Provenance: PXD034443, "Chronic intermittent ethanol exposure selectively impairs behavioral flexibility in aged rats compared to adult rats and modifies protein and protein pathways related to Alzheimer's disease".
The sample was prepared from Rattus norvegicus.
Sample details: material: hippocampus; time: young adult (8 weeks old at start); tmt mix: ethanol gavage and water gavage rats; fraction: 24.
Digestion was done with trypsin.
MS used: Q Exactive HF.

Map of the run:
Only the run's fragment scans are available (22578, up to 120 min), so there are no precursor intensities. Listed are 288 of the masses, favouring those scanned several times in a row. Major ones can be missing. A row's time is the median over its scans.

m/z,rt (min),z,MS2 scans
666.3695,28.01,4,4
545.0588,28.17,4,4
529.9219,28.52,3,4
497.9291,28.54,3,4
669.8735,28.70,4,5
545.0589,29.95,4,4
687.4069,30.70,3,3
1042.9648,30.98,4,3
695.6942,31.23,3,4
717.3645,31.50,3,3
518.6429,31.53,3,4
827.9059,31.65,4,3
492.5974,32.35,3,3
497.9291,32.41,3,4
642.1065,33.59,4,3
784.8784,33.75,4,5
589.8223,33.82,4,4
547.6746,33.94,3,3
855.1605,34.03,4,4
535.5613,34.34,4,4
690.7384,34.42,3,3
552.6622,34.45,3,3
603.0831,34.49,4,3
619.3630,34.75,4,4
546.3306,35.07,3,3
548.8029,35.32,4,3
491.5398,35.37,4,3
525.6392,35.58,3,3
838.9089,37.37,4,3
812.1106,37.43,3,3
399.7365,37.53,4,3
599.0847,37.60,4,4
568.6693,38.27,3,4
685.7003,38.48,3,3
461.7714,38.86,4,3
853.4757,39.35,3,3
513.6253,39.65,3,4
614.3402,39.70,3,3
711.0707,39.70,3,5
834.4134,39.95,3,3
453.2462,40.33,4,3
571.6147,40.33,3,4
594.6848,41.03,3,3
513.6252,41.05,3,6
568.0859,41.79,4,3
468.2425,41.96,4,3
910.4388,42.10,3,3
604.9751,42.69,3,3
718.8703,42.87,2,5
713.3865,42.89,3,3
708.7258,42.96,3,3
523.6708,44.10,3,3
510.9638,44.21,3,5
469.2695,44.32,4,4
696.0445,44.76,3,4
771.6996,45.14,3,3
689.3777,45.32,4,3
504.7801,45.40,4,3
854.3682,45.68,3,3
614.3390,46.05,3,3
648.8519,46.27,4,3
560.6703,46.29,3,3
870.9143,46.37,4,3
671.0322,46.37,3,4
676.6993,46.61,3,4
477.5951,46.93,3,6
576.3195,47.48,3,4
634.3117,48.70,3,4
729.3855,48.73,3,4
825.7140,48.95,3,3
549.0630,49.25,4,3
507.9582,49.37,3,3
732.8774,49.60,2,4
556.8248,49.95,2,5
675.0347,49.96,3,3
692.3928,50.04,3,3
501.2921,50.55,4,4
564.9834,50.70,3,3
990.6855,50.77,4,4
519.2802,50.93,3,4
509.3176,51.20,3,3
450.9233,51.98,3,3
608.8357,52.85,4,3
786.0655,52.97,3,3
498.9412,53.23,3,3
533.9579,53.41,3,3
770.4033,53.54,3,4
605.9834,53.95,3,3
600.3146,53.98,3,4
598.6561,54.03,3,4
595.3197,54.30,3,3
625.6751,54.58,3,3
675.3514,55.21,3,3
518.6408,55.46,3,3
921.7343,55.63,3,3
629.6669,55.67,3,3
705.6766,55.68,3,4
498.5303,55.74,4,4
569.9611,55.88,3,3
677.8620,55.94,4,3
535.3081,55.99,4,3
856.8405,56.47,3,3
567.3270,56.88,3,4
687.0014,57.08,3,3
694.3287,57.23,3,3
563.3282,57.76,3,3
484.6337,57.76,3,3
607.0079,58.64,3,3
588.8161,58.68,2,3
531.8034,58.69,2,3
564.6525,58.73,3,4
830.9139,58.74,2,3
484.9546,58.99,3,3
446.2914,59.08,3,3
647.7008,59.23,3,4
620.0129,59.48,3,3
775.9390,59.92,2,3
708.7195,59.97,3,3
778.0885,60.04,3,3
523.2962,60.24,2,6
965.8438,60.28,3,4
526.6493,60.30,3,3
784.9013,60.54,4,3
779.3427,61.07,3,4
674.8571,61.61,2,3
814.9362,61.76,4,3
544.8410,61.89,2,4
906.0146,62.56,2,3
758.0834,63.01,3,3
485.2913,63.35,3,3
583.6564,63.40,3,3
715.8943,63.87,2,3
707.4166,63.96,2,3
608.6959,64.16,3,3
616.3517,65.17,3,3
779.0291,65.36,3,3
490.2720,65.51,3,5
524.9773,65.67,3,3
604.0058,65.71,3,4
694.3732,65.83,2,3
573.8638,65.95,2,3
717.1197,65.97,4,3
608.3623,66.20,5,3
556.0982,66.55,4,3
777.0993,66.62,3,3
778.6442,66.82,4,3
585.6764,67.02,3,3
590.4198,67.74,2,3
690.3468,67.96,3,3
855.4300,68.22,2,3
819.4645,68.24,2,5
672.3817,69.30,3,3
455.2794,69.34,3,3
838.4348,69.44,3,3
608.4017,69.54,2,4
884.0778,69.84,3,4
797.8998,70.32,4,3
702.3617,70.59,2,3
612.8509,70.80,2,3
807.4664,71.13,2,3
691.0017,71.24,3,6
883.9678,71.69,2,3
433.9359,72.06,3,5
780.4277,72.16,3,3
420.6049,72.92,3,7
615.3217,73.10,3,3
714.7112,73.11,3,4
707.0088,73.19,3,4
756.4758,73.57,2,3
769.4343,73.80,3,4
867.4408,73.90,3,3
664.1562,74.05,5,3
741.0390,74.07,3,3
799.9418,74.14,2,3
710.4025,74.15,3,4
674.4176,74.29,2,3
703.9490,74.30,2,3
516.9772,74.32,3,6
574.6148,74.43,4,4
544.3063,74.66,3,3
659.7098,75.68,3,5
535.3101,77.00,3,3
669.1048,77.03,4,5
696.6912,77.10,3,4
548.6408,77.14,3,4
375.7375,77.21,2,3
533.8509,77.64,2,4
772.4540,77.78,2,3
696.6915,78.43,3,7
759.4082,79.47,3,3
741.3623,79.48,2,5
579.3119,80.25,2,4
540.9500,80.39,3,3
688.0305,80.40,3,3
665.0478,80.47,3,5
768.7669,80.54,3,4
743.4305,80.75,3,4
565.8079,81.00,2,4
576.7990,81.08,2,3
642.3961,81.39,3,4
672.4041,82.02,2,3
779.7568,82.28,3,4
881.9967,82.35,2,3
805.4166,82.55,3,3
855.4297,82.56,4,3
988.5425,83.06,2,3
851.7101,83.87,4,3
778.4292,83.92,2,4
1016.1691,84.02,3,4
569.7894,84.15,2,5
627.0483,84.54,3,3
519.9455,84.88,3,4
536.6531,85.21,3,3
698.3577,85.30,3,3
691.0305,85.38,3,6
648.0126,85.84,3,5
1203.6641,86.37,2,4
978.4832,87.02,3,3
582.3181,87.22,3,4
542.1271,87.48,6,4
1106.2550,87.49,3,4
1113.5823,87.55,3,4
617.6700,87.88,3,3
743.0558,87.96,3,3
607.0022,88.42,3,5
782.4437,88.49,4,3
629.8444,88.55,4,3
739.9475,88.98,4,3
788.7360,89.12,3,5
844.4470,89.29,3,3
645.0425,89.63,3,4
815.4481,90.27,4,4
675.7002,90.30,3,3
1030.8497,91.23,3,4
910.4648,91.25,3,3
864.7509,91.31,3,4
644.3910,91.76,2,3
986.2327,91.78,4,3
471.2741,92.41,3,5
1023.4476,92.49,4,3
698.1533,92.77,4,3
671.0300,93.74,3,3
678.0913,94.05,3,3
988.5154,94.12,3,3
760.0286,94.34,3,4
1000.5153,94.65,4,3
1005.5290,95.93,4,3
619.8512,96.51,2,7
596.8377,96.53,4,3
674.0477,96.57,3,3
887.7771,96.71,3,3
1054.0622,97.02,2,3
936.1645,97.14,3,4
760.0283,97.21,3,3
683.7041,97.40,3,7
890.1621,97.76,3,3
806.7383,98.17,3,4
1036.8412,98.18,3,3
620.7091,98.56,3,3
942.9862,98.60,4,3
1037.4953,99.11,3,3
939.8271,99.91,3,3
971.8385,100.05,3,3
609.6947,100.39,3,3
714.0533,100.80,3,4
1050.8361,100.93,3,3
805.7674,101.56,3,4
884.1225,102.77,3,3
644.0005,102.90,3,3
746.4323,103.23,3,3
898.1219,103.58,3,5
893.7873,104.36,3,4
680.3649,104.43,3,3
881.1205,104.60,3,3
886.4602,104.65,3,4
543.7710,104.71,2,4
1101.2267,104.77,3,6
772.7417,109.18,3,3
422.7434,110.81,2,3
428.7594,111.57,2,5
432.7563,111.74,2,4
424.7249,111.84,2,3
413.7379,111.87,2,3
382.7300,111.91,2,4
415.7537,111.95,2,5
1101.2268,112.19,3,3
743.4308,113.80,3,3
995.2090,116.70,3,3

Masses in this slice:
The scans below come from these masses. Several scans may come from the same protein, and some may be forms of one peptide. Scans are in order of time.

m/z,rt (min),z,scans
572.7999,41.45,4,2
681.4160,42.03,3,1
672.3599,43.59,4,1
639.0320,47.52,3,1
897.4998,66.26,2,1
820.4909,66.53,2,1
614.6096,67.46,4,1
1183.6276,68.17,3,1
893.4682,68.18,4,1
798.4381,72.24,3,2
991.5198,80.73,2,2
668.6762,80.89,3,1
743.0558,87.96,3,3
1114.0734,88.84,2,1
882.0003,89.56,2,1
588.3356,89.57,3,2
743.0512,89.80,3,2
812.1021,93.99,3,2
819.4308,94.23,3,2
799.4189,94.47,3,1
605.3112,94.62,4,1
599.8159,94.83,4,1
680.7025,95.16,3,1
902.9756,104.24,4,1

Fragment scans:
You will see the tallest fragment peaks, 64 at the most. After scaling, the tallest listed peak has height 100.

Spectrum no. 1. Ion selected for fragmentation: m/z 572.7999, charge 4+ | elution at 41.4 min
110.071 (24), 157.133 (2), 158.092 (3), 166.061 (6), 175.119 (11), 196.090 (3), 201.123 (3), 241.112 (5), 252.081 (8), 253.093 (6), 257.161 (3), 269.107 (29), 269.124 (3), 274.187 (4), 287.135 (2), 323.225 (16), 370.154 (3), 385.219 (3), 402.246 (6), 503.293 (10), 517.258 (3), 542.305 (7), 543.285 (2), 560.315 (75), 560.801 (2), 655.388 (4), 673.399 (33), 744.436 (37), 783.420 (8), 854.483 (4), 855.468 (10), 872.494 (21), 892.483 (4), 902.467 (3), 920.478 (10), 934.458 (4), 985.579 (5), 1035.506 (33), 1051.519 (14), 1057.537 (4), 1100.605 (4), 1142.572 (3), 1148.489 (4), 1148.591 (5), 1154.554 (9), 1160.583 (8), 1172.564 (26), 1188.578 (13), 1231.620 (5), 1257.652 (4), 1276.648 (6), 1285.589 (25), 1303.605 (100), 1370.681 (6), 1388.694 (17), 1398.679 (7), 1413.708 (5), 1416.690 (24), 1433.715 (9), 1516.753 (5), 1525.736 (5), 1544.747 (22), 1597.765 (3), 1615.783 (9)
Fragment matches: b8 = 1303.605, y5 = 560.315, y7 = 744.436, y6 = 673.399, b8-H2O = 1285.589, immonium H = 110.071, b9 = 1416.690, b10 = 1544.747, y8 = 872.494, a9 = 1388.694, b6 = 1051.519, b7 = 1188.578, y1 = 175.119, y8-NH3 = 855.468, y4 = 503.293, b11 = 1615.783, a7 = 1160.583, b9-H2O = 1398.679, y5-H2O = 542.305, y3 = 402.246, int(HD) = 253.093, y9 = 985.579, a10 = 1516.753, y8-H2O = 854.483, b16 2+ = 1057.537, y10 = 1100.605, y6-H2O = 655.388, y2 = 274.187, y1-NH3 = 158.092, y2-NH3 = 257.161, b11-H2O = 1597.765, int(GTQ-H2O) = 269.124, b6-H2O 2+ = 517.258, y3-NH3 = 385.219, int(GTQ) = 287.135, y5-NH3 = 543.285
Sequence: (+304.21)-MHTTFEHDIQALGTQVR [99%]

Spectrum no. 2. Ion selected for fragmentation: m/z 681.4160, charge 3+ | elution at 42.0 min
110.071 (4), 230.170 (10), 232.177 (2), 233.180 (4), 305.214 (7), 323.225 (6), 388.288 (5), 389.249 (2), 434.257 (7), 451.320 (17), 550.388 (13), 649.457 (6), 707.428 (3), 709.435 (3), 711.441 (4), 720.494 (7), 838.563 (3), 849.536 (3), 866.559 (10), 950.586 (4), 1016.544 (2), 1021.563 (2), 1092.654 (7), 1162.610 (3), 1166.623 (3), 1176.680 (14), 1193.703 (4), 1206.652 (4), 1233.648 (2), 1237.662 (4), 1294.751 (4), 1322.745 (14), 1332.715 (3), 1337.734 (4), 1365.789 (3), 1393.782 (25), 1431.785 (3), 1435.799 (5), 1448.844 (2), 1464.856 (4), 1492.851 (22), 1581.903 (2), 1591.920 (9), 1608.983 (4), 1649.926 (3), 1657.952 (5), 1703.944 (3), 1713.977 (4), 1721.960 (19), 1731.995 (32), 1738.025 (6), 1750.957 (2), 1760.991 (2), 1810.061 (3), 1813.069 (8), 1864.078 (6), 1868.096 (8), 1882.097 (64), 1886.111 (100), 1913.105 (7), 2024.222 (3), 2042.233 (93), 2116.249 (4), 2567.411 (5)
Fragment matches: p = 2042.233, b7 = 1393.782, b8 = 1492.851, y1 = 451.320, b6 = 1322.745, y8 = 1176.680, y2 = 550.388, b2 = 866.559, b9 = 1591.920, y4 = 720.494, intact tag = 305.214, b1 = 434.257, b4 = 1092.654, y3 = 649.457, y6 = 950.586, y9 = 1608.983, b5 = 1193.703, a8 = 1464.856, a6 = 1294.751, y5 = 849.536, a2 = 838.563, a7 = 1365.789
Sequence: (+304.21)-EK(+304.21)PETEAVVK(+304.21) [99%]

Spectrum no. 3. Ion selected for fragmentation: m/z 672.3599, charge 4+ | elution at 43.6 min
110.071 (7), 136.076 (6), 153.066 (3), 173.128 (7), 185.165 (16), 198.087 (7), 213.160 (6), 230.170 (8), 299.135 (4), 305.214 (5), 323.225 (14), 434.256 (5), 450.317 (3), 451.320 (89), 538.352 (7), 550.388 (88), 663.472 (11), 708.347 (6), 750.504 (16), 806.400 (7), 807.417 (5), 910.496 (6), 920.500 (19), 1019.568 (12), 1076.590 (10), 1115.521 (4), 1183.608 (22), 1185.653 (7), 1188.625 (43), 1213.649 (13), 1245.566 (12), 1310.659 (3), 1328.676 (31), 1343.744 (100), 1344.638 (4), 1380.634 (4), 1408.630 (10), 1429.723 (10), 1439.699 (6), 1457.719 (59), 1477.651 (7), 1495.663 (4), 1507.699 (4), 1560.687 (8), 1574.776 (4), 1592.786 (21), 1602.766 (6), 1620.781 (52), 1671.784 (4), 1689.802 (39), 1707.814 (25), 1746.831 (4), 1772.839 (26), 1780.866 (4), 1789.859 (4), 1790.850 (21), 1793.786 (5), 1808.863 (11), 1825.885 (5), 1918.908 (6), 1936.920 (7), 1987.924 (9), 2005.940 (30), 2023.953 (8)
Fragment matches: y1 = 451.320, y2 = 550.388, b11 = 1457.719, b12 = 1620.781, b13-H2O = 1689.802, b10 = 1328.676, b16-H2O = 2005.940, b13 = 1707.814, b14-H2O = 1790.850, a12 = 1592.786, b6 = 920.500, int(LV-CO) = 185.165, y4 = 750.504, b9 = 1213.649, b7 = 1019.568, y3 = 663.472, b14 = 1808.863, a11 = 1429.723, b8 = 1076.590, b16 = 2023.953, b15 = 1936.920, a9 = 1185.653, immonium H = 110.071, b12-H2O = 1602.766, immonium Y = 136.076, int(LV) = 213.160, b15-H2O = 1918.908, b11-H2O = 1439.699, intact tag = 305.214, a14 = 1780.866, b10-H2O = 1310.659
Sequence: (+304.21)-IVSSNDVGHDEYSTQSLVK(+304.21) [99%]

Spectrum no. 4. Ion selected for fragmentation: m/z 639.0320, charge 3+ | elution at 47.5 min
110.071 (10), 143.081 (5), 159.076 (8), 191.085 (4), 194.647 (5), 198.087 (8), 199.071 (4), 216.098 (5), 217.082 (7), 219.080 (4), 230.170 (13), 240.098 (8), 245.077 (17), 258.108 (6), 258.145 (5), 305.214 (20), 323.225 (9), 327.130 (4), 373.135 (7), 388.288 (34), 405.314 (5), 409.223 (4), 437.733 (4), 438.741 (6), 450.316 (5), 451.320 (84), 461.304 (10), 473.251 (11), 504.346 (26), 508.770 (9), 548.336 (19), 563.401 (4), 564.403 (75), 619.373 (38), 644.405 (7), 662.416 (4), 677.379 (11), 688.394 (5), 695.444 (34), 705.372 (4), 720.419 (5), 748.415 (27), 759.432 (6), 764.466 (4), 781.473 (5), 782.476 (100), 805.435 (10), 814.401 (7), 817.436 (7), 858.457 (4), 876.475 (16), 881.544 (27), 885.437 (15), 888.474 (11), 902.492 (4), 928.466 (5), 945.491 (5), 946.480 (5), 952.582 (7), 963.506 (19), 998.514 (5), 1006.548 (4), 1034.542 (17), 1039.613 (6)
Fragment matches: y4 = 782.476, y1 = 451.320, y2 = 564.403, b3 = 619.373, y3 = 695.444, b4 = 748.415, y5 = 881.544, b2 = 504.346, intact tag = 305.214, b6 = 963.506, int(K(+304.21)D) = 548.336, int(DE) = 245.077, b7 = 1034.542, b5 = 876.475, int(K(+304.21)DE) = 677.379, b6-H2O 2+ = 473.251, int(K(+304.21)DEQ) = 805.435, b7-H2O 2+ = 508.770, int(EQ-H2O) = 240.098, int(SA) = 159.076, int(QS-H2O) = 198.087, int(DEQ) = 373.135, int(DE-CO) = 217.082, y6 = 952.582, b5 2+ = 438.741, y7 = 1039.613, int(EQ) = 258.108, a4 = 720.419, b6-NH3 = 946.480, int(SAV) = 258.145, b6-H2O = 945.491, int(QS) = 216.098, int(SM-CO) = 191.085, y4-H2O = 764.466, a7 = 1006.548, int(SM) = 219.080, b5-H2O = 858.457
Sequence: AK(+304.21)DEQSAVSMLK(+304.21) [99%]

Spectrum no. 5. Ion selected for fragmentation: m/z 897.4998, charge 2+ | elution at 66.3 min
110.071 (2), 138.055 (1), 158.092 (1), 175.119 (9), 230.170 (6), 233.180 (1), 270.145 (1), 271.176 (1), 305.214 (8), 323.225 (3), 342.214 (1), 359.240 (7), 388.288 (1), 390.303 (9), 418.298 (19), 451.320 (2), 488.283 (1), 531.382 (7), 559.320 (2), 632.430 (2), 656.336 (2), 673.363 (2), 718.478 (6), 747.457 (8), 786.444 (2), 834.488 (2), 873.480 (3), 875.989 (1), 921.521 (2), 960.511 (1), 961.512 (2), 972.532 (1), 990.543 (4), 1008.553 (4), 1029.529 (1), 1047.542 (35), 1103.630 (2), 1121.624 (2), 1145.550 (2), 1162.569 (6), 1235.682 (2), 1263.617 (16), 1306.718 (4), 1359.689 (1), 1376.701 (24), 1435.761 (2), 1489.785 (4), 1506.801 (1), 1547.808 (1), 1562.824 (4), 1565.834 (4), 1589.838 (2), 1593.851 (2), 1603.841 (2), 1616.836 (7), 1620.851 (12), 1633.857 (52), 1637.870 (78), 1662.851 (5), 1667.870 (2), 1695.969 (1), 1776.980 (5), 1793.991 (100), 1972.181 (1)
Fragment matches: p = 1793.991, y10 = 1047.542, y13 = 1376.701, b1 = 418.298, y12 = 1263.617, y1 = 175.119, a1 = 390.303, b4 = 747.457, intact tag = 305.214, b2 = 531.382, y3 = 359.240, y11 = 1162.569, b10 = 1306.718, b7 = 1008.553, b7-H2O = 990.543, y8 = 873.480, b3 = 632.430, b9 = 1235.682, b8-H2O = 1103.630, b6 = 921.521, b11 = 1435.761, y6-NH3 = 656.336, b5 = 834.488, y6 = 673.363, y7 = 786.444, y5 = 559.320, y11-NH3 = 1145.550, y10-H2O = 1029.529, y9 = 960.511, y1-NH3 = 158.092, b12 = 1506.801, y4 = 488.283, y2-NH3 = 271.176, y3-NH3 = 342.214
Sequence: (+304.21)-IITDSSSLNAEAIR [99%]

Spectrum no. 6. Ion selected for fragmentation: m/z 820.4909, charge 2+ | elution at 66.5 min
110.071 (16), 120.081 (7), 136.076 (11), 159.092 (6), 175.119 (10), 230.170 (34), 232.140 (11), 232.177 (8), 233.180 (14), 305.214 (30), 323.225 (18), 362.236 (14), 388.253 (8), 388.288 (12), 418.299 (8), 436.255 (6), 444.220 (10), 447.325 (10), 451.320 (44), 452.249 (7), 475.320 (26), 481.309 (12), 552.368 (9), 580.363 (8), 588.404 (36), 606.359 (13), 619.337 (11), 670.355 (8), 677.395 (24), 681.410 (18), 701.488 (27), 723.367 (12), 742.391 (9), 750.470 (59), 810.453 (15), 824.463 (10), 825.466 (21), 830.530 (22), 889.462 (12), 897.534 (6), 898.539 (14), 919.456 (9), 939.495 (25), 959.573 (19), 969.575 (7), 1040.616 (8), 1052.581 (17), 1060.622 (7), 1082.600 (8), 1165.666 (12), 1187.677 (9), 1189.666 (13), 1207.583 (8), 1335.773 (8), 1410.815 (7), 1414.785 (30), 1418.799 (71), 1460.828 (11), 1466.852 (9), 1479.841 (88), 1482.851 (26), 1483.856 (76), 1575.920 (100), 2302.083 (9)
Fragment matches: y1 = 451.320, b3 = 588.404, intact tag = 305.214, b4 = 701.488, b2 = 475.320, y5 = 939.495, b5 = 830.530, b6 = 959.573, y3 = 681.410, y6 = 1052.581, y4 = 810.453, b1 = 362.236, b8 = 1189.666, y7 = 1165.666, a2 = 447.325, y2 = 580.363, b7 = 1060.622
Sequence: (+304.21)-GLLIEETEK(+304.21) [99%]

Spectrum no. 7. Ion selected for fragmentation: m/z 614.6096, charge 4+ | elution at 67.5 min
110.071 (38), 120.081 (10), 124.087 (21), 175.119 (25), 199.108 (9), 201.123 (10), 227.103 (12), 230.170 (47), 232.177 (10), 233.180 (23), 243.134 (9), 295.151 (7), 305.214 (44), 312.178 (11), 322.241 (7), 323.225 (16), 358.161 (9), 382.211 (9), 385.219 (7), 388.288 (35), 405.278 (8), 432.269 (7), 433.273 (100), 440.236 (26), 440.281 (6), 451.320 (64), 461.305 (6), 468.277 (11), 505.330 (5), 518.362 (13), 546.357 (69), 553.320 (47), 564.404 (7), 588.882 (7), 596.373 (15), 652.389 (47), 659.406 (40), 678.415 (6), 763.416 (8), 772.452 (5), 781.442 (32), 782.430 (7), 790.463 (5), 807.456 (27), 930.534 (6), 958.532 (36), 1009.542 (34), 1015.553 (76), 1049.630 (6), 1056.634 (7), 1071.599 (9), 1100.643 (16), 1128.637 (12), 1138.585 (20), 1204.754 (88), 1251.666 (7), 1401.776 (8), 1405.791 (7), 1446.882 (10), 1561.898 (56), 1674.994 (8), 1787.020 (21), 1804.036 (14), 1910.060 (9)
Fragment matches: b1 = 433.273, b5 = 1204.754, b2 = 546.357, b8 = 1561.898, y4 = 553.320, y5 = 652.389, intact tag = 305.214, int(PEK(+304.21)) = 659.406, immonium H = 110.071, y8 = 1009.542, y3 = 440.236, y1 = 175.119, b10-NH3 = 1787.020, y9 = 1138.585, b10 = 1804.036, a2 = 518.362, int(PE) = 227.103, y2 = 312.178, b7 = 1446.882, int(PE-CO) = 199.108, y13 = 1910.060, int(LE) = 243.134, int(LED) = 358.161, y6-H2O 2+ = 382.211, a1 = 405.278, y6-H2O = 763.416, b9 = 1674.994, y10 = 1251.666, y2-NH3 = 295.151, b4 = 772.452, int(K(+304.21)LED) = 790.463
Sequence: (+304.21)-QIPEK(+304.21)LEDLEVIQHR [99%]

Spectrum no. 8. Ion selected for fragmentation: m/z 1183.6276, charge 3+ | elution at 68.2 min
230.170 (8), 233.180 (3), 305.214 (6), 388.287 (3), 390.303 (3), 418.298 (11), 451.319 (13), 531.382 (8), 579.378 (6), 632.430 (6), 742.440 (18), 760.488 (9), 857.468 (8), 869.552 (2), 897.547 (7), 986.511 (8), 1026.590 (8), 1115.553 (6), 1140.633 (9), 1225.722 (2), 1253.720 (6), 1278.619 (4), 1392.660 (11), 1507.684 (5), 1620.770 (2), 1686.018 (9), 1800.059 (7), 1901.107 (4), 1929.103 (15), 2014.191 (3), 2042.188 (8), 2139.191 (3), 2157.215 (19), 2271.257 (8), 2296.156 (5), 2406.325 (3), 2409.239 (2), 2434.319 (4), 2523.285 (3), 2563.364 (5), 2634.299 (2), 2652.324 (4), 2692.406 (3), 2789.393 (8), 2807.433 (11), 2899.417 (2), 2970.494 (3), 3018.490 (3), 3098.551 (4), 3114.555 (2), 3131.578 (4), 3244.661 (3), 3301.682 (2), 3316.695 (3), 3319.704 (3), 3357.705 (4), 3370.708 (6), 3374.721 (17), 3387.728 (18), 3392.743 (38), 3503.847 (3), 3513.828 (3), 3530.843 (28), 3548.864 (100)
Fragment matches: p = 3548.864, b13 = 2157.215, y3 = 742.440, b11 = 1929.103, y1 = 451.319, y8 = 1392.660, b18 = 2807.433, b1 = 418.298, b4 = 760.488, b9 = 1686.018, b7 = 1140.633, y17 = 2789.393, b14 = 2271.257, b12 = 2042.188, y4 = 857.468, y5 = 986.511, b2 = 531.382, b6 = 1026.590, b10 = 1800.059, b5 = 897.547, intact tag = 305.214, b8 = 1253.720, y6 = 1115.553, y2 = 579.378, b3 = 632.430, b16 = 2563.364, y9 = 1507.684, y13 = 2296.156, b20 = 3098.551, y20 = 3131.578, y7 = 1278.619, b15 = 2434.319, a11 = 1901.107, y16 = 2652.324, b17 = 2692.406, y19 = 3018.490, y15 = 2523.285, b19 = 2970.494, a1 = 390.303, a15 = 2406.325, a12 = 2014.191, b13-H2O = 2139.191, y10 = 1620.770, a5 = 869.552, y18-H2O = 2899.417, y20-NH3 = 3114.555, a8 = 1225.722, y14 = 2409.239, y16-H2O = 2634.299
Sequence: (+304.21)-LLTQHENIK(+304.21)NEIDNYEEDYQK(+304.21) [99%]

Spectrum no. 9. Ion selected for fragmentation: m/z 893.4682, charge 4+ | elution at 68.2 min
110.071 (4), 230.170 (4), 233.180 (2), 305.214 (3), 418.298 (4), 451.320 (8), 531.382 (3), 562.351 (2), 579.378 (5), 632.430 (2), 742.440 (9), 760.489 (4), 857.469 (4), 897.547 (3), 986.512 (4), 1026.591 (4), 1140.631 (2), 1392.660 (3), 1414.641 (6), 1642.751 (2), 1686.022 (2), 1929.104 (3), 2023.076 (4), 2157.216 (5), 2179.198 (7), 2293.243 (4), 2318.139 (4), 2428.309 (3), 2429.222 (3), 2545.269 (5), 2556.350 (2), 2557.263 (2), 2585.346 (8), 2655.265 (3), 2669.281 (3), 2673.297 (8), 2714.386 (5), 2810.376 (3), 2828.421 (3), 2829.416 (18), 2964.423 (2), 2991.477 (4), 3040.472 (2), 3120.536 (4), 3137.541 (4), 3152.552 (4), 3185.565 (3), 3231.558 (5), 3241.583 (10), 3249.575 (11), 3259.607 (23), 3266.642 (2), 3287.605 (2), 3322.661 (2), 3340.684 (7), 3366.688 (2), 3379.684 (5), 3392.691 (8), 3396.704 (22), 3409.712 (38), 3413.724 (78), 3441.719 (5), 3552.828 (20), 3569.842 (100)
Relative to scan 8, the neutral mass is about 21.98 Da heavier. Shared peaks include that scan's b9, b11, y1, y2, y3, y4, y5 and y8. Moved by the same mass: scan 8's b13 to 2179.198, b14 to 2293.243, b16 to 2585.346, b17 to 2714.386, b18 to 2829.416.
Fragment matches: b18 = 2829.416, y3 = 742.440, b16 = 2585.346, y1 = 451.320, b13 = 2179.198, y15 = 2545.269, b17 = 2714.386, y2 = 579.378, b4 = 760.489, b1 = 418.298, b20 = 3120.536, y4 = 857.469, b14 = 2293.243, y5 = 986.512, immonium H = 110.071, b6 = 1026.591, y13 = 2318.139, intact tag = 305.214, b2 = 531.382, y8 = 1392.660, b11 = 1929.104, b5 = 897.547, b9 = 1686.022, y2-NH3 = 562.351, b3 = 632.430, b7 = 1140.631, y10 = 1642.751, y19 = 3040.472
Sequence: (+304.21)-LLTQHENIK(+304.21)NEIDNYEEDYQK(+304.21), carrying a sodium ion in place of a proton (+21.982 Da) at an undetermined site [90%]

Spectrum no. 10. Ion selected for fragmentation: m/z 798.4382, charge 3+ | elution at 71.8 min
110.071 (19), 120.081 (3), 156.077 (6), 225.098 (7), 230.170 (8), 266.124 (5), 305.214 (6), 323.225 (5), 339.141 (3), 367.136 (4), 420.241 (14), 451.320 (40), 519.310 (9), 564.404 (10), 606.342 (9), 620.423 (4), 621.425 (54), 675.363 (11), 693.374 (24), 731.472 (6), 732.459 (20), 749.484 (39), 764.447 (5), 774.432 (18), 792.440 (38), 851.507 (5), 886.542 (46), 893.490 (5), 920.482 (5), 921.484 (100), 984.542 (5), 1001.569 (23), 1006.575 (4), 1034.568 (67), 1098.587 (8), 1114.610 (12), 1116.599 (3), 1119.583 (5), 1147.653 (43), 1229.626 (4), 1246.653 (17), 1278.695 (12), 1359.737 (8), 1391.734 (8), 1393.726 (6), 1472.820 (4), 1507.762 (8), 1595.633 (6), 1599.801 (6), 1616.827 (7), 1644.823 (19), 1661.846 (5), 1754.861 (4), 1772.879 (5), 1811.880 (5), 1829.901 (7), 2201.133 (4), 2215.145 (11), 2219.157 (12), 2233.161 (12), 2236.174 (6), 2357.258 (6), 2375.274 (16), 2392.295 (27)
Fragment matches: b6 = 921.484, b7 = 1034.568, y3 = 621.425, y5 = 886.542, b8 = 1147.653, y1 = 451.320, y4 = 749.484, b5 = 792.440, b4 = 693.374, y6 = 1001.569, y4-NH3 = 732.459, immonium H = 110.071, b12 = 1644.823, b5-H2O = 774.432, y8 = 1246.653, b1 = 420.241, b9 = 1278.695, b4-H2O = 675.363, y2 = 564.404, b3 = 606.342, b2 = 519.310, b11 = 1507.762, y9 = 1359.737, y7-NH3 = 1098.587, a12 = 1616.827, b14 = 1829.901, intact tag = 305.214, y4-H2O = 731.472, b13 = 1772.879, b14-H2O = 1811.880, a6 = 893.490, y6-NH3 = 984.542, a5 = 764.447, int(HQ) = 266.124, y8-NH3 = 1229.626, a7 = 1006.575, b13-H2O = 1754.861, y10 = 1472.820, int(NN(+0.98)H) = 367.136
Sequence: (+304.21)-DVSSVELLMNN(+0.98)HQGIK(+304.21) [98%]

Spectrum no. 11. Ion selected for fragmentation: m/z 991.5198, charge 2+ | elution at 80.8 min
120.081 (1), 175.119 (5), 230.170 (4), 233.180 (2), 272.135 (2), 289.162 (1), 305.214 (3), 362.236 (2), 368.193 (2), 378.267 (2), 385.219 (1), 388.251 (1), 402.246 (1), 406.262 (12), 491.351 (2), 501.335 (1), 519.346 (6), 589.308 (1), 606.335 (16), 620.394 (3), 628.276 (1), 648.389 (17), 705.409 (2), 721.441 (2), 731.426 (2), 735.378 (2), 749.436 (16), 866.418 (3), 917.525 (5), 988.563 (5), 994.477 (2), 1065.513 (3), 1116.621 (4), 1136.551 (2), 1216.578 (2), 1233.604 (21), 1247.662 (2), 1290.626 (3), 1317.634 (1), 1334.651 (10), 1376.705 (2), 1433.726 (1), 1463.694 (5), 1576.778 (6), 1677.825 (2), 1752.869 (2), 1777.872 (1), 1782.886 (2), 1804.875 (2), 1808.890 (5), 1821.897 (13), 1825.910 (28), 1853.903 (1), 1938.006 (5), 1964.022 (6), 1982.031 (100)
Fragment matches: p = 1982.031, y11 = 1233.604, b3 = 648.389, b4 = 749.436, y5 = 606.335, b1 = 406.262, y12 = 1334.651, b2 = 519.346, y14 = 1576.778, b7 = 988.563, y1 = 175.119, y13 = 1463.694, b6 = 917.525, b8 = 1116.621, intact tag = 305.214, y9 = 1065.513, y7 = 866.418, a3 = 620.394, y8 = 994.477, int(PAAQ) = 368.193, a4 = 721.441, y2-NH3 = 272.135, y6 = 735.378, a1 = 378.267, b4-H2O = 731.426, y11-NH3 = 1216.578, b10 = 1376.705, b9 = 1247.662, y10 = 1136.551, a2 = 491.351, y2 = 289.162, y3 = 402.246, int(PAAQME) = 628.276, y3-NH3 = 385.219, b2-H2O = 501.335, y12-NH3 = 1317.634, y5-NH3 = 589.308, b11 = 1433.726, immonium F = 120.081
Sequence: (+304.21)-TLETPAAQMEGFLNR [99%]

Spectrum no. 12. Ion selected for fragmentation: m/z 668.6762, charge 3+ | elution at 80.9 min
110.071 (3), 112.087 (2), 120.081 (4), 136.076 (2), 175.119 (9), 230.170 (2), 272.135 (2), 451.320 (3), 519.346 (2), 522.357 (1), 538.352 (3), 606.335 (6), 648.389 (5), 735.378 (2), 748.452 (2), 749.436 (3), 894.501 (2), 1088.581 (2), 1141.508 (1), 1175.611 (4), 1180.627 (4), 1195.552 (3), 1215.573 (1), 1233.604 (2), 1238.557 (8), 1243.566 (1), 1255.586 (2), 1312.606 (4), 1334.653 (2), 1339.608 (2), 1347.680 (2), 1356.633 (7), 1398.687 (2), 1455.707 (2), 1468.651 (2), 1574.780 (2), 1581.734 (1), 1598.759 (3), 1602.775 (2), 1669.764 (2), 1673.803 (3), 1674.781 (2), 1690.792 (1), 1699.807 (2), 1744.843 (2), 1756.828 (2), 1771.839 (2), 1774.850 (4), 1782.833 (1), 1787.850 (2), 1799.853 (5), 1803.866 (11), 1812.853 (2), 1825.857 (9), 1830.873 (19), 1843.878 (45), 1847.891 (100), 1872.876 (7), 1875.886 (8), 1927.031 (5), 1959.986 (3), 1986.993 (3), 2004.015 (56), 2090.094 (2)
Fragment matches: -
Sequence: no peptide assigned

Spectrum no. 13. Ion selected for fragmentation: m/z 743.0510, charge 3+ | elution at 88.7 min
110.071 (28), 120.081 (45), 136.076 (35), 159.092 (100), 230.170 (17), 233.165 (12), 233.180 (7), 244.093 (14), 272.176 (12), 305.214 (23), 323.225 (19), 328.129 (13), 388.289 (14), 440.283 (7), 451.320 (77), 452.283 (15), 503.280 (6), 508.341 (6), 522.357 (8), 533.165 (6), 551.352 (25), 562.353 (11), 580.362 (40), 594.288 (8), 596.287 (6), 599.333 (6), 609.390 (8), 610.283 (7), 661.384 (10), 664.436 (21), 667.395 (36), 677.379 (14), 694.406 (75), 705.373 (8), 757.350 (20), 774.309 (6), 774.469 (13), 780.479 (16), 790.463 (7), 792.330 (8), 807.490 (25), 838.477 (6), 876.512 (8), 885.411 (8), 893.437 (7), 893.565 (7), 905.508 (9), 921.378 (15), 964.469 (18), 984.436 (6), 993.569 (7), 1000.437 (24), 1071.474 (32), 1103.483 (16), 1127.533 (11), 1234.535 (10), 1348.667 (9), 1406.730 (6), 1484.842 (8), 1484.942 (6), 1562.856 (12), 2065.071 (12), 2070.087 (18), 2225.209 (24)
Fragment matches: immonium W = 159.092, y1 = 451.320, y3 = 694.406, immonium F = 120.081, y2 = 580.362, y4 = 807.490, intact tag = 305.214, b9-H2O = 1103.483, b7 = 921.378, int(QD) = 244.093, y3-NH3 = 677.379, a2 = 233.165, y2-H2O = 562.353, b6 = 792.330, y5 = 993.569, y4-NH3 = 790.463, int(DC(+57.02)QE) = 533.165
Sequence: FLQDC(+57.02)QELSLWINEK(+304.21) [99%]

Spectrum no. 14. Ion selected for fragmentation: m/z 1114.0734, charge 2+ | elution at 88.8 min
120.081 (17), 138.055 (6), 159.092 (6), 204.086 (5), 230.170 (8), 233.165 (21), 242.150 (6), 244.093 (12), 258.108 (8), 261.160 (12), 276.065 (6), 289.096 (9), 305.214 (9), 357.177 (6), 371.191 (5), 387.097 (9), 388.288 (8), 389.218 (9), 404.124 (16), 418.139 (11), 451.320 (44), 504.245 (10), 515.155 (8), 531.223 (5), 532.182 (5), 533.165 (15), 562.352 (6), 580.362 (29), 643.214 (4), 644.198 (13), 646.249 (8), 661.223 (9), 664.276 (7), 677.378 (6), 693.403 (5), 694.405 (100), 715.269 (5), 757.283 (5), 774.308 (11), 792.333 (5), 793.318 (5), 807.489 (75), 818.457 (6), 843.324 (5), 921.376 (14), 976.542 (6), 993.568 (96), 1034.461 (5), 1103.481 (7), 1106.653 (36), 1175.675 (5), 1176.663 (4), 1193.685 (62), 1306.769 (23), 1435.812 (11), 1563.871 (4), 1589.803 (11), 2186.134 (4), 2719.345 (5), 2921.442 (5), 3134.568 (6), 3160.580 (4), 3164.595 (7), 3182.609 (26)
The same neutral mass as scan 13, at another charge and at about the same time. The peaks in common include scan 13's b6, b7, y1, y2, y3, y4 and y5.
Fragment matches: y3 = 694.405, y5 = 993.568, y4 = 807.489, y7 = 1193.685, y1 = 451.320, y6 = 1106.653, y2 = 580.362, y8 = 1306.769, a2 = 233.165, immonium F = 120.081, int(QDC(+57.02)) = 404.124, int(DC(+57.02)QE) = 533.165, b7 = 921.376, int(QD) = 244.093, b2 = 261.160, int(C(+57.02)QE) = 418.139, y9 = 1435.812, b4 = 504.245, b3 = 389.218, int(C(+57.02)Q) = 289.096, intact tag = 305.214, int(QE) = 258.108, b5 = 664.276, b9-H2O = 1103.481, int(LQD) = 357.177, y5-NH3 = 976.542, y3-NH3 = 677.378, int(DC(+57.02)) = 276.065, immonium W = 159.092, y2-H2O = 562.352, int(LQ) = 242.150, int(QEL) = 371.191, int(QDC(+57.02)Q) = 532.182, b6 = 792.333, int(C(+57.02)QEL) = 531.223, b8 = 1034.461, y7-H2O = 1175.675, y7-NH3 = 1176.663, y10 = 1563.871
Sequence: FLQDC(+57.02)QELSLWINEK(+304.21) [99%]

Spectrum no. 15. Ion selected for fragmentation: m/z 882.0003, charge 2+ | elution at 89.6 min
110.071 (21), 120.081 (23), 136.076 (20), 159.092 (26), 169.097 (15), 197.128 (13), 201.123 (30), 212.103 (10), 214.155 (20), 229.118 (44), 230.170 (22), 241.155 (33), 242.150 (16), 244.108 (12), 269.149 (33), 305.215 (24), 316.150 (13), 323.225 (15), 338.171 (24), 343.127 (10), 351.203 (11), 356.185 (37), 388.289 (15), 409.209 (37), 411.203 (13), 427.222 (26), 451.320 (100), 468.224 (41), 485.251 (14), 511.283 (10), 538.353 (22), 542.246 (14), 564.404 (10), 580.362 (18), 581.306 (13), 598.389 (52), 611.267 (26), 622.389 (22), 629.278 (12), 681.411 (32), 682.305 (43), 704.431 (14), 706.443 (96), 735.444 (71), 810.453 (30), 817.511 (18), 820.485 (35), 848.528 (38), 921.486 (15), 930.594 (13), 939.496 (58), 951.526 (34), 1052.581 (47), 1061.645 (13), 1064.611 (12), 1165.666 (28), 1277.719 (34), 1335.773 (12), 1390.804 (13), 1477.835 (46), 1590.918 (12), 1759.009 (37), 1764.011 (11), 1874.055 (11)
Relative to scan 6, this peptide measures about 123.02 Da heavier. Shared peaks include scan 6's y1, y2, y3, y4, y5, y6 and y7. Shifted by that mass: that scan's b1 to 485.251 (b4 here).
Fragment matches: y1 = 451.320, y5 = 939.496, y6 = 1052.581, b4-NH3 = 468.224, y3 = 681.411, y4 = 810.453, y7 = 1165.666, immonium W = 159.092, intact tag = 305.215, a2 = 214.155, y2 = 580.362, b2 = 242.150, y5-H2O = 921.486, b4 = 485.251, b3-NH3 = 411.203, b5-NH3 = 581.306, y9 = 1335.773
Sequence: QLWGLLIEETEK(+304.21) [99%]

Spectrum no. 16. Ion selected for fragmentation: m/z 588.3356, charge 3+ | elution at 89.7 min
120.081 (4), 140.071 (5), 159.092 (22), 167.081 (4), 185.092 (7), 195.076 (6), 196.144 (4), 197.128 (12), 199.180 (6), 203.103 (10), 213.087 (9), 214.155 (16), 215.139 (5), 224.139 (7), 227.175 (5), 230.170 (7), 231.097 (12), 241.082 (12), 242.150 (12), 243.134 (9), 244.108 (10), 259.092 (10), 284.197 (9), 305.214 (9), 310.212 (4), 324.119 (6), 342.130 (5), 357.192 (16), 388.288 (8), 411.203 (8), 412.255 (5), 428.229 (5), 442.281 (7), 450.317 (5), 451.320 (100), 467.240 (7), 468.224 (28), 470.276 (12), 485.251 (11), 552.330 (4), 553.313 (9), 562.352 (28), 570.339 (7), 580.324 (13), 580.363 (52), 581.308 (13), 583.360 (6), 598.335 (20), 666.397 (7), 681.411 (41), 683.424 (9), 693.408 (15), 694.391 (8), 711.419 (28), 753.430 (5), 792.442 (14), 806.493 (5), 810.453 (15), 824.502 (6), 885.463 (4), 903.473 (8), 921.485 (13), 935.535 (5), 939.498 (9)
The same neutral mass as scan 15, at another charge and at about the same time. Shared peaks include scan 15's b2, b4, y1, y2, y3, y4 and y5.
Fragment matches: y1 = 451.320, y2 = 580.363, y3 = 681.411, y2-H2O = 562.352, b6 = 711.419, b4-NH3 = 468.224, immonium W = 159.092, b5 = 598.335, a2 = 214.155, int(LWG) = 357.192, y4 = 810.453, b6-H2O = 693.408, y4-H2O = 792.442, b5-NH3 = 581.308, y5-H2O = 921.485, b5-H2O = 580.324, int(LWGL) = 470.276, b2 = 242.150, int(ET) = 231.097, int(EE-H2O) = 241.082, b4 = 485.251, int(ET-CO) = 203.103, int(EE) = 259.092, int(WG) = 244.108, int(GLL) = 284.197, int(ET-H2O) = 213.087, intact tag = 305.214, int(IE) = 243.134, y5 = 939.498, a6 = 683.424, b6-NH3 = 694.391, b3-NH3 = 411.203, a5 = 570.339, b4-H2O = 467.240, b2-H2O = 224.139, b7 = 824.502, int(LL-CO) = 199.180, int(LL) = 227.175, b8-H2O = 935.535, b3 = 428.229, int(IE-CO) = 215.139, b7-H2O = 806.493
Sequence: QLWGLLIEETEK(+304.21) [99%]

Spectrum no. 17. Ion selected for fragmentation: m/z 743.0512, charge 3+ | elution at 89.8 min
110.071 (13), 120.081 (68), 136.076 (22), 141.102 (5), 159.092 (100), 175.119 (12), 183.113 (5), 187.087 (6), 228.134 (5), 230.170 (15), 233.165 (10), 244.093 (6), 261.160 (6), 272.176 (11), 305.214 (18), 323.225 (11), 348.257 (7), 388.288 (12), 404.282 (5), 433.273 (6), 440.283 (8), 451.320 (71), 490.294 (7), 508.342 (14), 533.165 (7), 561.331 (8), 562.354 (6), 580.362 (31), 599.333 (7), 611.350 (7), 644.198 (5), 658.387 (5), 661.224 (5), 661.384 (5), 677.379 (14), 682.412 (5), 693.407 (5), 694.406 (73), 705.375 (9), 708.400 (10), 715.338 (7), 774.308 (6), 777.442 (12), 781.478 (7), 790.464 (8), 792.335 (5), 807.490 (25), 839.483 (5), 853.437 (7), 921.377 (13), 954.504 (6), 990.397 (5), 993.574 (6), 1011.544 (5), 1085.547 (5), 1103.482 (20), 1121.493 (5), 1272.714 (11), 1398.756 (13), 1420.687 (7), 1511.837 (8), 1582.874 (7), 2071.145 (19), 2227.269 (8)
Same neutral mass as scan 14, in a different charge state. Recurring here: that scan's b2, b6, b7, y1, y2, y3, y4 and y5.
Fragment matches: immonium W = 159.092, y3 = 694.406, y1 = 451.320, immonium F = 120.081, y2 = 580.362, y4 = 807.490, b9-H2O = 1103.482, intact tag = 305.214, y3-NH3 = 677.379, b7 = 921.377, a2 = 233.165, y4-NH3 = 790.464, int(DC(+57.02)QE) = 533.165, y5 = 993.574, y2-H2O = 562.354, int(QD) = 244.093, b2 = 261.160, b9 = 1121.493, int(IN) = 228.134, b6 = 792.335
Sequence: FLQDC(+57.02)QELSLWINEK(+304.21) [99%]

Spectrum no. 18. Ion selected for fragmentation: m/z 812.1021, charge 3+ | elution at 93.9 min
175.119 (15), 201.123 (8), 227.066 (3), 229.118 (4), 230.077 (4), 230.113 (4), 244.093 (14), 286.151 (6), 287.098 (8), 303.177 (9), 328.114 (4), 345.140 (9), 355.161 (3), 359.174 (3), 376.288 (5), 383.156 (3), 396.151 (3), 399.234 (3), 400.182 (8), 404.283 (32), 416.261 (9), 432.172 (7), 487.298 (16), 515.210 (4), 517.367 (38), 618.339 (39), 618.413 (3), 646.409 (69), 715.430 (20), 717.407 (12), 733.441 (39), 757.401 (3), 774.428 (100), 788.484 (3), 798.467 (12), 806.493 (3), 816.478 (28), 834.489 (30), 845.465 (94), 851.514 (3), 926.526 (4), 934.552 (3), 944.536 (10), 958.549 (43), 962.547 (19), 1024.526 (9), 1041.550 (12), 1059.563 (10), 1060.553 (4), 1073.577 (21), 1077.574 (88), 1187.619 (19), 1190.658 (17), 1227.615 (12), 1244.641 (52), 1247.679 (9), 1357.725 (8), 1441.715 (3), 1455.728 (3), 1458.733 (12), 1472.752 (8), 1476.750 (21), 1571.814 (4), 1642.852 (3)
Fragment matches: y7 = 774.428, y8 = 845.465, b7 = 1077.574, b3 = 646.409, y12 = 1244.641, y9 = 958.549, y5 = 618.339, b4 = 733.441, b2 = 517.367, b1 = 404.283, b5 = 834.489, b5-H2O = 816.478, y10 = 1073.577, b11 = 1476.750, b4-H2O = 715.430, b6 = 962.547, y11 = 1187.619, b8 = 1190.658, y4 = 487.298, y1 = 175.119, int(QD) = 244.093, y6 = 717.407, y12-NH3 = 1227.615, b11-H2O = 1458.733, b7-H2O = 1059.563, b6-H2O = 944.536, y3 = 416.261, int(TQD) = 345.140, b9 = 1247.679, y2 = 303.177, int(GND) = 287.098, y14 = 1472.752, int(DL-CO) = 201.123, int(DLGN) = 400.182, y13 = 1357.725, int(STQD) = 432.172, y2-NH3 = 286.151, a1 = 376.288, int(ND) = 230.077, int(DL) = 229.118, b7-NH3 = 1060.553, b12-H2O = 1571.814, int(TQ) = 230.113, a5 = 806.493, a3 = 618.413, y3-NH3 = 399.234, y7-NH3 = 757.401, int(AGVM) = 359.174, y14-NH3 = 1455.728, a6 = 934.552, b13-H2O = 1642.852
Sequence: (+304.21)-VIESTQDLGNDLAGVMALQR [99%]

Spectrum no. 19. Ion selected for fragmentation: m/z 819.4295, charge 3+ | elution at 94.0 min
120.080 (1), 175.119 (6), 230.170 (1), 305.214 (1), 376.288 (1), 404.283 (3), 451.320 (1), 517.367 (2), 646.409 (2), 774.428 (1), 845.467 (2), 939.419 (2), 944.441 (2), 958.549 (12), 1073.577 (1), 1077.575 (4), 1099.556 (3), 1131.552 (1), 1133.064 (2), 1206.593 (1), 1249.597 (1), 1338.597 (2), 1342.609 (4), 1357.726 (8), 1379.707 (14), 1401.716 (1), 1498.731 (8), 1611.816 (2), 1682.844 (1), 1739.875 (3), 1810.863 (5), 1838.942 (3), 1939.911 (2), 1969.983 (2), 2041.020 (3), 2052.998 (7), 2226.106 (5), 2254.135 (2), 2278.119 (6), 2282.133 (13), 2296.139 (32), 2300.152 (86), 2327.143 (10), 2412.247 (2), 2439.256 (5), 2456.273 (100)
Relative to scan 18, the neutral mass is about 21.98 Da heavier. Recurring here: scan 18's b2, b3, y1, y7, y8, y9, y10 and y13. Moved by the same mass: scan 18's b7 to 1099.556, b11 to 1498.731.
Fragment matches: p = 2456.273, y9 = 958.549, b11 = 1498.731, y13 = 1357.726, y19 = 2052.998, y1 = 175.119, y17 = 1810.863, b17 = 2041.020, b1 = 404.283, b15 = 1838.942, b14 = 1739.875, b7 = 1099.556, b16 = 1969.983, b3 = 646.409, y18 = 1939.911, b2 = 517.367, b12 = 1611.816, y8 = 845.467, a1 = 376.288, y7 = 774.428, y10 = 1073.577, intact tag = 305.214, b13 = 1682.844
Sequence: (+304.21)-VIESTQDLGNDLAGVMALQR with a sodium ion in place of a proton (+21.982 Da) (unlocalised) [90%]

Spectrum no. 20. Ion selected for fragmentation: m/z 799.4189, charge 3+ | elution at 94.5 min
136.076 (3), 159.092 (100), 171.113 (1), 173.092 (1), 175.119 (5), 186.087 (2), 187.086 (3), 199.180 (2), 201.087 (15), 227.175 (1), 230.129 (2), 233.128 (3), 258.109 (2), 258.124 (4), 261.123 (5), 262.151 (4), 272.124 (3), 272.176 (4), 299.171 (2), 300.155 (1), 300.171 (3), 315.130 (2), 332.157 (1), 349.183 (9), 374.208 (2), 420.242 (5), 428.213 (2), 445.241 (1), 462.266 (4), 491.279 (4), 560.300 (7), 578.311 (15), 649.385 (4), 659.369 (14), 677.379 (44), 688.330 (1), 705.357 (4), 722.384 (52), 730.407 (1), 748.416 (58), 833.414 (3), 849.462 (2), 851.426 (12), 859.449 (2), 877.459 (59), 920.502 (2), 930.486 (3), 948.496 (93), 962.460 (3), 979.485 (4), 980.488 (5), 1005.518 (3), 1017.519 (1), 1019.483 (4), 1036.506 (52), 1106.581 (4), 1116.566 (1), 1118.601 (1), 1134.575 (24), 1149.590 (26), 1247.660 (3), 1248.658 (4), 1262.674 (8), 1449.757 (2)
Fragment matches: immonium W = 159.092, b7 = 948.496, b6 = 877.459, b5 = 748.416, y6 = 722.384, y9 = 1036.506, b4 = 677.379, y10 = 1149.590, b8 = 1134.575, b3 = 578.311, int(AE) = 201.087, b4-H2O = 659.369, y7 = 851.426, y3 = 349.183, y11 = 1262.674, b3-H2O = 560.300, y18-NH3 2+ = 980.488, y1 = 175.119, int(PY) = 261.123, b1 = 420.242, int(WL-CO) = 272.176, a8 = 1106.581, int(AW) = 258.124, y6-NH3 = 705.357, y2 = 262.151, y9-NH3 = 1019.483, a4 = 649.385, y8 = 979.485, b9 13C = 1248.658, y4 = 462.266, b2 = 491.279, int(PY-CO) = 233.128, int(WL) = 300.171, immonium Y = 136.076, b7-H2O = 930.486, y8-NH3 = 962.460, b9 = 1247.660, int(AEA) = 272.124, y7-H2O = 833.414, int(PYL) = 374.208, int(GQ) = 186.087, int(GQE) = 315.130, int(LL-CO) = 199.180, int(AW-CO) = 230.129, a6 = 849.462, a7 = 920.502, int(LGQ) = 299.171, b6-H2O = 859.449, int(LGQE) = 428.213, int(QE) = 258.109, int(AE-CO) = 173.092, b5-H2O = 730.407, int(VAE) = 300.155, int(LL) = 227.175, b8-H2O = 1116.566, y4-NH3 = 445.241, int(VA) = 171.113, y3-NH3 = 332.157
Sequence: (+304.21)-DASVAEAWLLGQEPYLSSR [99%]

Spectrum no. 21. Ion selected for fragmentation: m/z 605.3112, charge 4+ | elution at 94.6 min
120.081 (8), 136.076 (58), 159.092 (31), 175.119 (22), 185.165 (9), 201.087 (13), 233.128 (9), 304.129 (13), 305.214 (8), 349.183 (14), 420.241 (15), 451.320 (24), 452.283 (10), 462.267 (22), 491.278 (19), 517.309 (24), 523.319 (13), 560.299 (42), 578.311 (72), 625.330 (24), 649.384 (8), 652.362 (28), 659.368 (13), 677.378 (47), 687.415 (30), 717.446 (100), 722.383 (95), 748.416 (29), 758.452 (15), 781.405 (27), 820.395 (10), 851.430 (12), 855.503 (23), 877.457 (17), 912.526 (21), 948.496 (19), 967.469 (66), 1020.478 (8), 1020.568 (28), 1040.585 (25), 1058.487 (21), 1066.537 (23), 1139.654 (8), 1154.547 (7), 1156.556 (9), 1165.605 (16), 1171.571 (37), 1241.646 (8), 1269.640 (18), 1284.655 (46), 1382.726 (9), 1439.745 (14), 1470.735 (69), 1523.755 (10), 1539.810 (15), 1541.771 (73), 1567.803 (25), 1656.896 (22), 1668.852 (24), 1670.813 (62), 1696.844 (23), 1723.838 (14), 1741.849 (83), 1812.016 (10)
Fragment matches: -
Sequence: no reliable match

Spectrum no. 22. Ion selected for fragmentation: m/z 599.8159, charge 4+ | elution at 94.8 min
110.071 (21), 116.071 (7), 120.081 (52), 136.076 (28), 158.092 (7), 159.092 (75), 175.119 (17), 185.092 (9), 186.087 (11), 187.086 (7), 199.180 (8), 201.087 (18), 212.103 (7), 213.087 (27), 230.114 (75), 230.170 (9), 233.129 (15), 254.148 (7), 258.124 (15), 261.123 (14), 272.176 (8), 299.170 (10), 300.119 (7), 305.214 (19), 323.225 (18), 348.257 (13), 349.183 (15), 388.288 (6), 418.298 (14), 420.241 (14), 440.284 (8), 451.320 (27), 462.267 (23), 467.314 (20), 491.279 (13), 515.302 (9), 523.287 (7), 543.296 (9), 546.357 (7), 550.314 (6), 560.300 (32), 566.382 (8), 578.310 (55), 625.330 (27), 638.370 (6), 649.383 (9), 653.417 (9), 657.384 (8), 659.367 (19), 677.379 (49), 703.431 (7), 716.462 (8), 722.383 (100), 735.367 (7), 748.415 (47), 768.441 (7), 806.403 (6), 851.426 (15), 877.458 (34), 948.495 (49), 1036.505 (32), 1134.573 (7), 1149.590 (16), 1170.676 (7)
Same neutral mass as scan 20, in a different charge state and at about the same time. Recurring here: scan 20's b8, y1, y3, y4, y6, y7, y9 and y10.
Fragment matches: y6 = 722.383, immonium W = 159.092, b3 = 578.310, b7 = 948.495, b4 = 677.379, b5 = 748.415, b6 = 877.458, y9 = 1036.505, b3-H2O = 560.300, immonium Y = 136.076, y5 = 625.330, y4 = 462.267, intact tag = 305.214, b4-H2O = 659.367, int(AE) = 201.087, y1 = 175.119, y10 = 1149.590, y3 = 349.183, y7 = 851.426, int(AW) = 258.124, int(PY-CO) = 233.129, b1 = 420.241, int(PY) = 261.123, b2 = 491.279, int(GQ) = 186.087, int(LGQ) = 299.170, a4 = 649.383, b8 = 1134.573, y1-NH3 = 158.092, a3 = 550.314
Sequence: (+304.21)-DASVAEAWLLGQEPYLSSR [99%]

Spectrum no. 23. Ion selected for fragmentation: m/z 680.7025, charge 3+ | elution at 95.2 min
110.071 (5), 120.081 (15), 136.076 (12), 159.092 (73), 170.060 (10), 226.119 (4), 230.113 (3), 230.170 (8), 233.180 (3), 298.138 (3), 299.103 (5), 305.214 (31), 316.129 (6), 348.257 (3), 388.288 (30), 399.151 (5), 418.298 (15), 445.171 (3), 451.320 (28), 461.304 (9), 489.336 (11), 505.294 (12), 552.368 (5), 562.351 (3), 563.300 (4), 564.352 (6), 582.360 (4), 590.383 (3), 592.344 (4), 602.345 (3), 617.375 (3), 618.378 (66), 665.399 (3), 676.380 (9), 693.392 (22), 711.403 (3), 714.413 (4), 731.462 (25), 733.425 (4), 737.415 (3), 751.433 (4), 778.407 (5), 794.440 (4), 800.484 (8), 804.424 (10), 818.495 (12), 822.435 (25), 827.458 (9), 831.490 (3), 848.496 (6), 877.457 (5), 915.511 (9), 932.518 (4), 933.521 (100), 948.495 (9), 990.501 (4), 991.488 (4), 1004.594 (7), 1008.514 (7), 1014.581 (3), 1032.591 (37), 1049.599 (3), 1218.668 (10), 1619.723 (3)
Fragment matches: b6 = 933.521, immonium W = 159.092, b3 = 618.378, b7 = 1032.591, intact tag = 305.214, y1 = 451.320, b4 = 731.462, y4 = 822.435, y3-H2O = 693.392, b1 = 418.298, b5 = 818.495, b2 = 489.336, b8 = 1218.668, y4-H2O = 804.424, b6-H2O = 915.511, b5-H2O = 800.484, a7 = 1004.594, y5 = 1008.514, y2-H2O = 564.352, y5-NH3 = 991.488, y5-H2O = 990.501, y2 = 582.360, b7-H2O = 1014.581, a3 = 590.383, y3 = 711.403
Sequence: (+304.21)-LAEISDVWE(-18.01)EMK(+304.21) [65%] / (+304.21)-LAEISDVWEE(-18.01)MK(+304.21) [25%]
Positional isomers that this scan does not fully resolve.

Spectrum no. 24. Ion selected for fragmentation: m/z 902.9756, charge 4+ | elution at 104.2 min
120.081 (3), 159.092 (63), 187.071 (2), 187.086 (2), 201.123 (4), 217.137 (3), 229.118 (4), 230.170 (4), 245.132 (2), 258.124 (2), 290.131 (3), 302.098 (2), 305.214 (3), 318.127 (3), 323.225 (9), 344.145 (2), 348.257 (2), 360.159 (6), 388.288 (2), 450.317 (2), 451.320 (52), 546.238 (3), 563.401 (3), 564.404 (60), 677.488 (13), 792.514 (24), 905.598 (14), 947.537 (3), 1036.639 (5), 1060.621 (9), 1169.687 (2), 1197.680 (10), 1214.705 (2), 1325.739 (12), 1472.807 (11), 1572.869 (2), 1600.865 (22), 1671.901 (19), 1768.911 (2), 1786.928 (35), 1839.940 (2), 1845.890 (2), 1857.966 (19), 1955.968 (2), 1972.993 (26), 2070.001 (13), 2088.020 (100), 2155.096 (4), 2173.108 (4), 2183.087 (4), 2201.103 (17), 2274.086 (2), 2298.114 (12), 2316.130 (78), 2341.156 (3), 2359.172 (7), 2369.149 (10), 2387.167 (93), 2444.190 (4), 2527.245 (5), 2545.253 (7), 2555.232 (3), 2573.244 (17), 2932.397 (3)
Fragment matches: b16 = 2088.020, b19 = 2387.167, b18 = 2316.130, immonium W = 159.092, y2 = 564.404, y1 = 451.320, b13 = 1786.928, b15 = 1972.993, y4 = 792.514, b11 = 1600.865, b12 = 1671.901, b14 = 1857.966, b17 = 2201.103, b20 = 2573.244, y5 = 905.598, y3 = 677.488, b16-H2O = 2070.001, b18-H2O = 2298.114, b9 = 1325.739, b10 = 1472.807, b19-H2O = 2369.149, b8 = 1197.680, b7 = 1060.621, a19 = 2359.172, a20 = 2545.253, int(MLD) = 360.159, y6 = 1036.639, a17 = 2173.108, int(DI) = 229.118, int(SL) = 201.123, b17-H2O = 2183.087, int(WM-CO) = 290.131, int(ML-CO) = 217.137, immonium F = 120.081, intact tag = 305.214, int(WMLD) = 546.238, b6 = 947.537, b20-H2O = 2555.232, int(WM) = 318.127, b23 = 2932.397, b13-H2O = 1768.911, int(AW) = 258.124, a8 = 1169.687, a11 = 1572.869, int(DDI) = 344.145, b15-NH3 = 1955.968, int(DAD) = 302.098, int(ML) = 245.132, int(AD) = 187.071, b14-H2O = 1839.940
Sequence: (+304.21)-LEEASLLHQFQADADDIDAWMLDILK(+304.21) [99%]

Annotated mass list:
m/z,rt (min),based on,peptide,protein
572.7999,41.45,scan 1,(+304.21)-MHTTFEHDIQALGTQVR,Sptbn1
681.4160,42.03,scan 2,(+304.21)-EK(+304.21)PETEAVVK(+304.21),Sptbn1
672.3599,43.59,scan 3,(+304.21)-IVSSNDVGHDEYSTQSLVK(+304.21),Sptbn1
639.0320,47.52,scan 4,AK(+304.21)DEQSAVSMLK(+304.21),Sptbn1
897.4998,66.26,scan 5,(+304.21)-IITDSSSLNAEAIR,Sptbn1
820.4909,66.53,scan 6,(+304.21)-GLLIEETEK(+304.21),Sptbn1
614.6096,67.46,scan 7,(+304.21)-QIPEK(+304.21)LEDLEVIQHR,Sptbn1
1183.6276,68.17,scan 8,(+304.21)-LLTQHENIK(+304.21)NEIDNYEEDYQK(+304.21),Sptbn1
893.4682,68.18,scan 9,"(+304.21)-LLTQHENIK(+304.21)NEIDNYEEDYQK(+304.21), carrying a sodium ion in place of a proton (+21.982 Da) at an undetermined site",Sptbn1
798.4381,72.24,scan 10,(+304.21)-DVSSVELLMNN(+0.98)HQGIK(+304.21),Sptbn1
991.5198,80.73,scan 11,(+304.21)-TLETPAAQMEGFLNR,Sptbn1
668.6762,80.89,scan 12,unknown,-
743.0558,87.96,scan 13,FLQDC(+57.02)QELSLWINEK(+304.21),Sptbn1
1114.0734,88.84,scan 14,FLQDC(+57.02)QELSLWINEK(+304.21),Sptbn1
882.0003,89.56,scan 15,QLWGLLIEETEK(+304.21),Sptbn1
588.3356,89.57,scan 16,QLWGLLIEETEK(+304.21),Sptbn1
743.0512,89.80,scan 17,FLQDC(+57.02)QELSLWINEK(+304.21),Sptbn1
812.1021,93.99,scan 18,(+304.21)-VIESTQDLGNDLAGVMALQR,Sptbn1
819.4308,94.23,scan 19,"(+304.21)-VIESTQDLGNDLAGVMALQR plus a sodium ion in place of a proton (+21.982 Da), site not determined",Sptbn1
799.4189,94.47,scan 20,(+304.21)-DASVAEAWLLGQEPYLSSR,Sptbn1
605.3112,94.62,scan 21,unknown,-
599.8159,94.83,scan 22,(+304.21)-DASVAEAWLLGQEPYLSSR,Sptbn1
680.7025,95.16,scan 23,(+304.21)-LAEISDVWE(-18.01)EMK(+304.21) (site uncertain),Sptbn1
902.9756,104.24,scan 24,(+304.21)-LEEASLLHQFQADADDIDAWMLDILK(+304.21),Sptbn1

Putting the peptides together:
- Scans 1, 2, 3, 4, 5, 6, 7, 8, 9, 10, 11, 13, 14, 15, 16, 17, 18, 19, 20, 22, 23 and 24: 16 peptides of Spectrin beta chain (Sptbn1, A6JQC5). These scans cover residues 740-784, 876-890, 977-996, 1037-1048, 1100-1120, 1280-1294, 1343-1352, 1551-1564, 1572-1583, 1621-1632, 1845-1861, 1942-1957, 2025-2043 and 2191-2205 of its 2363 residues.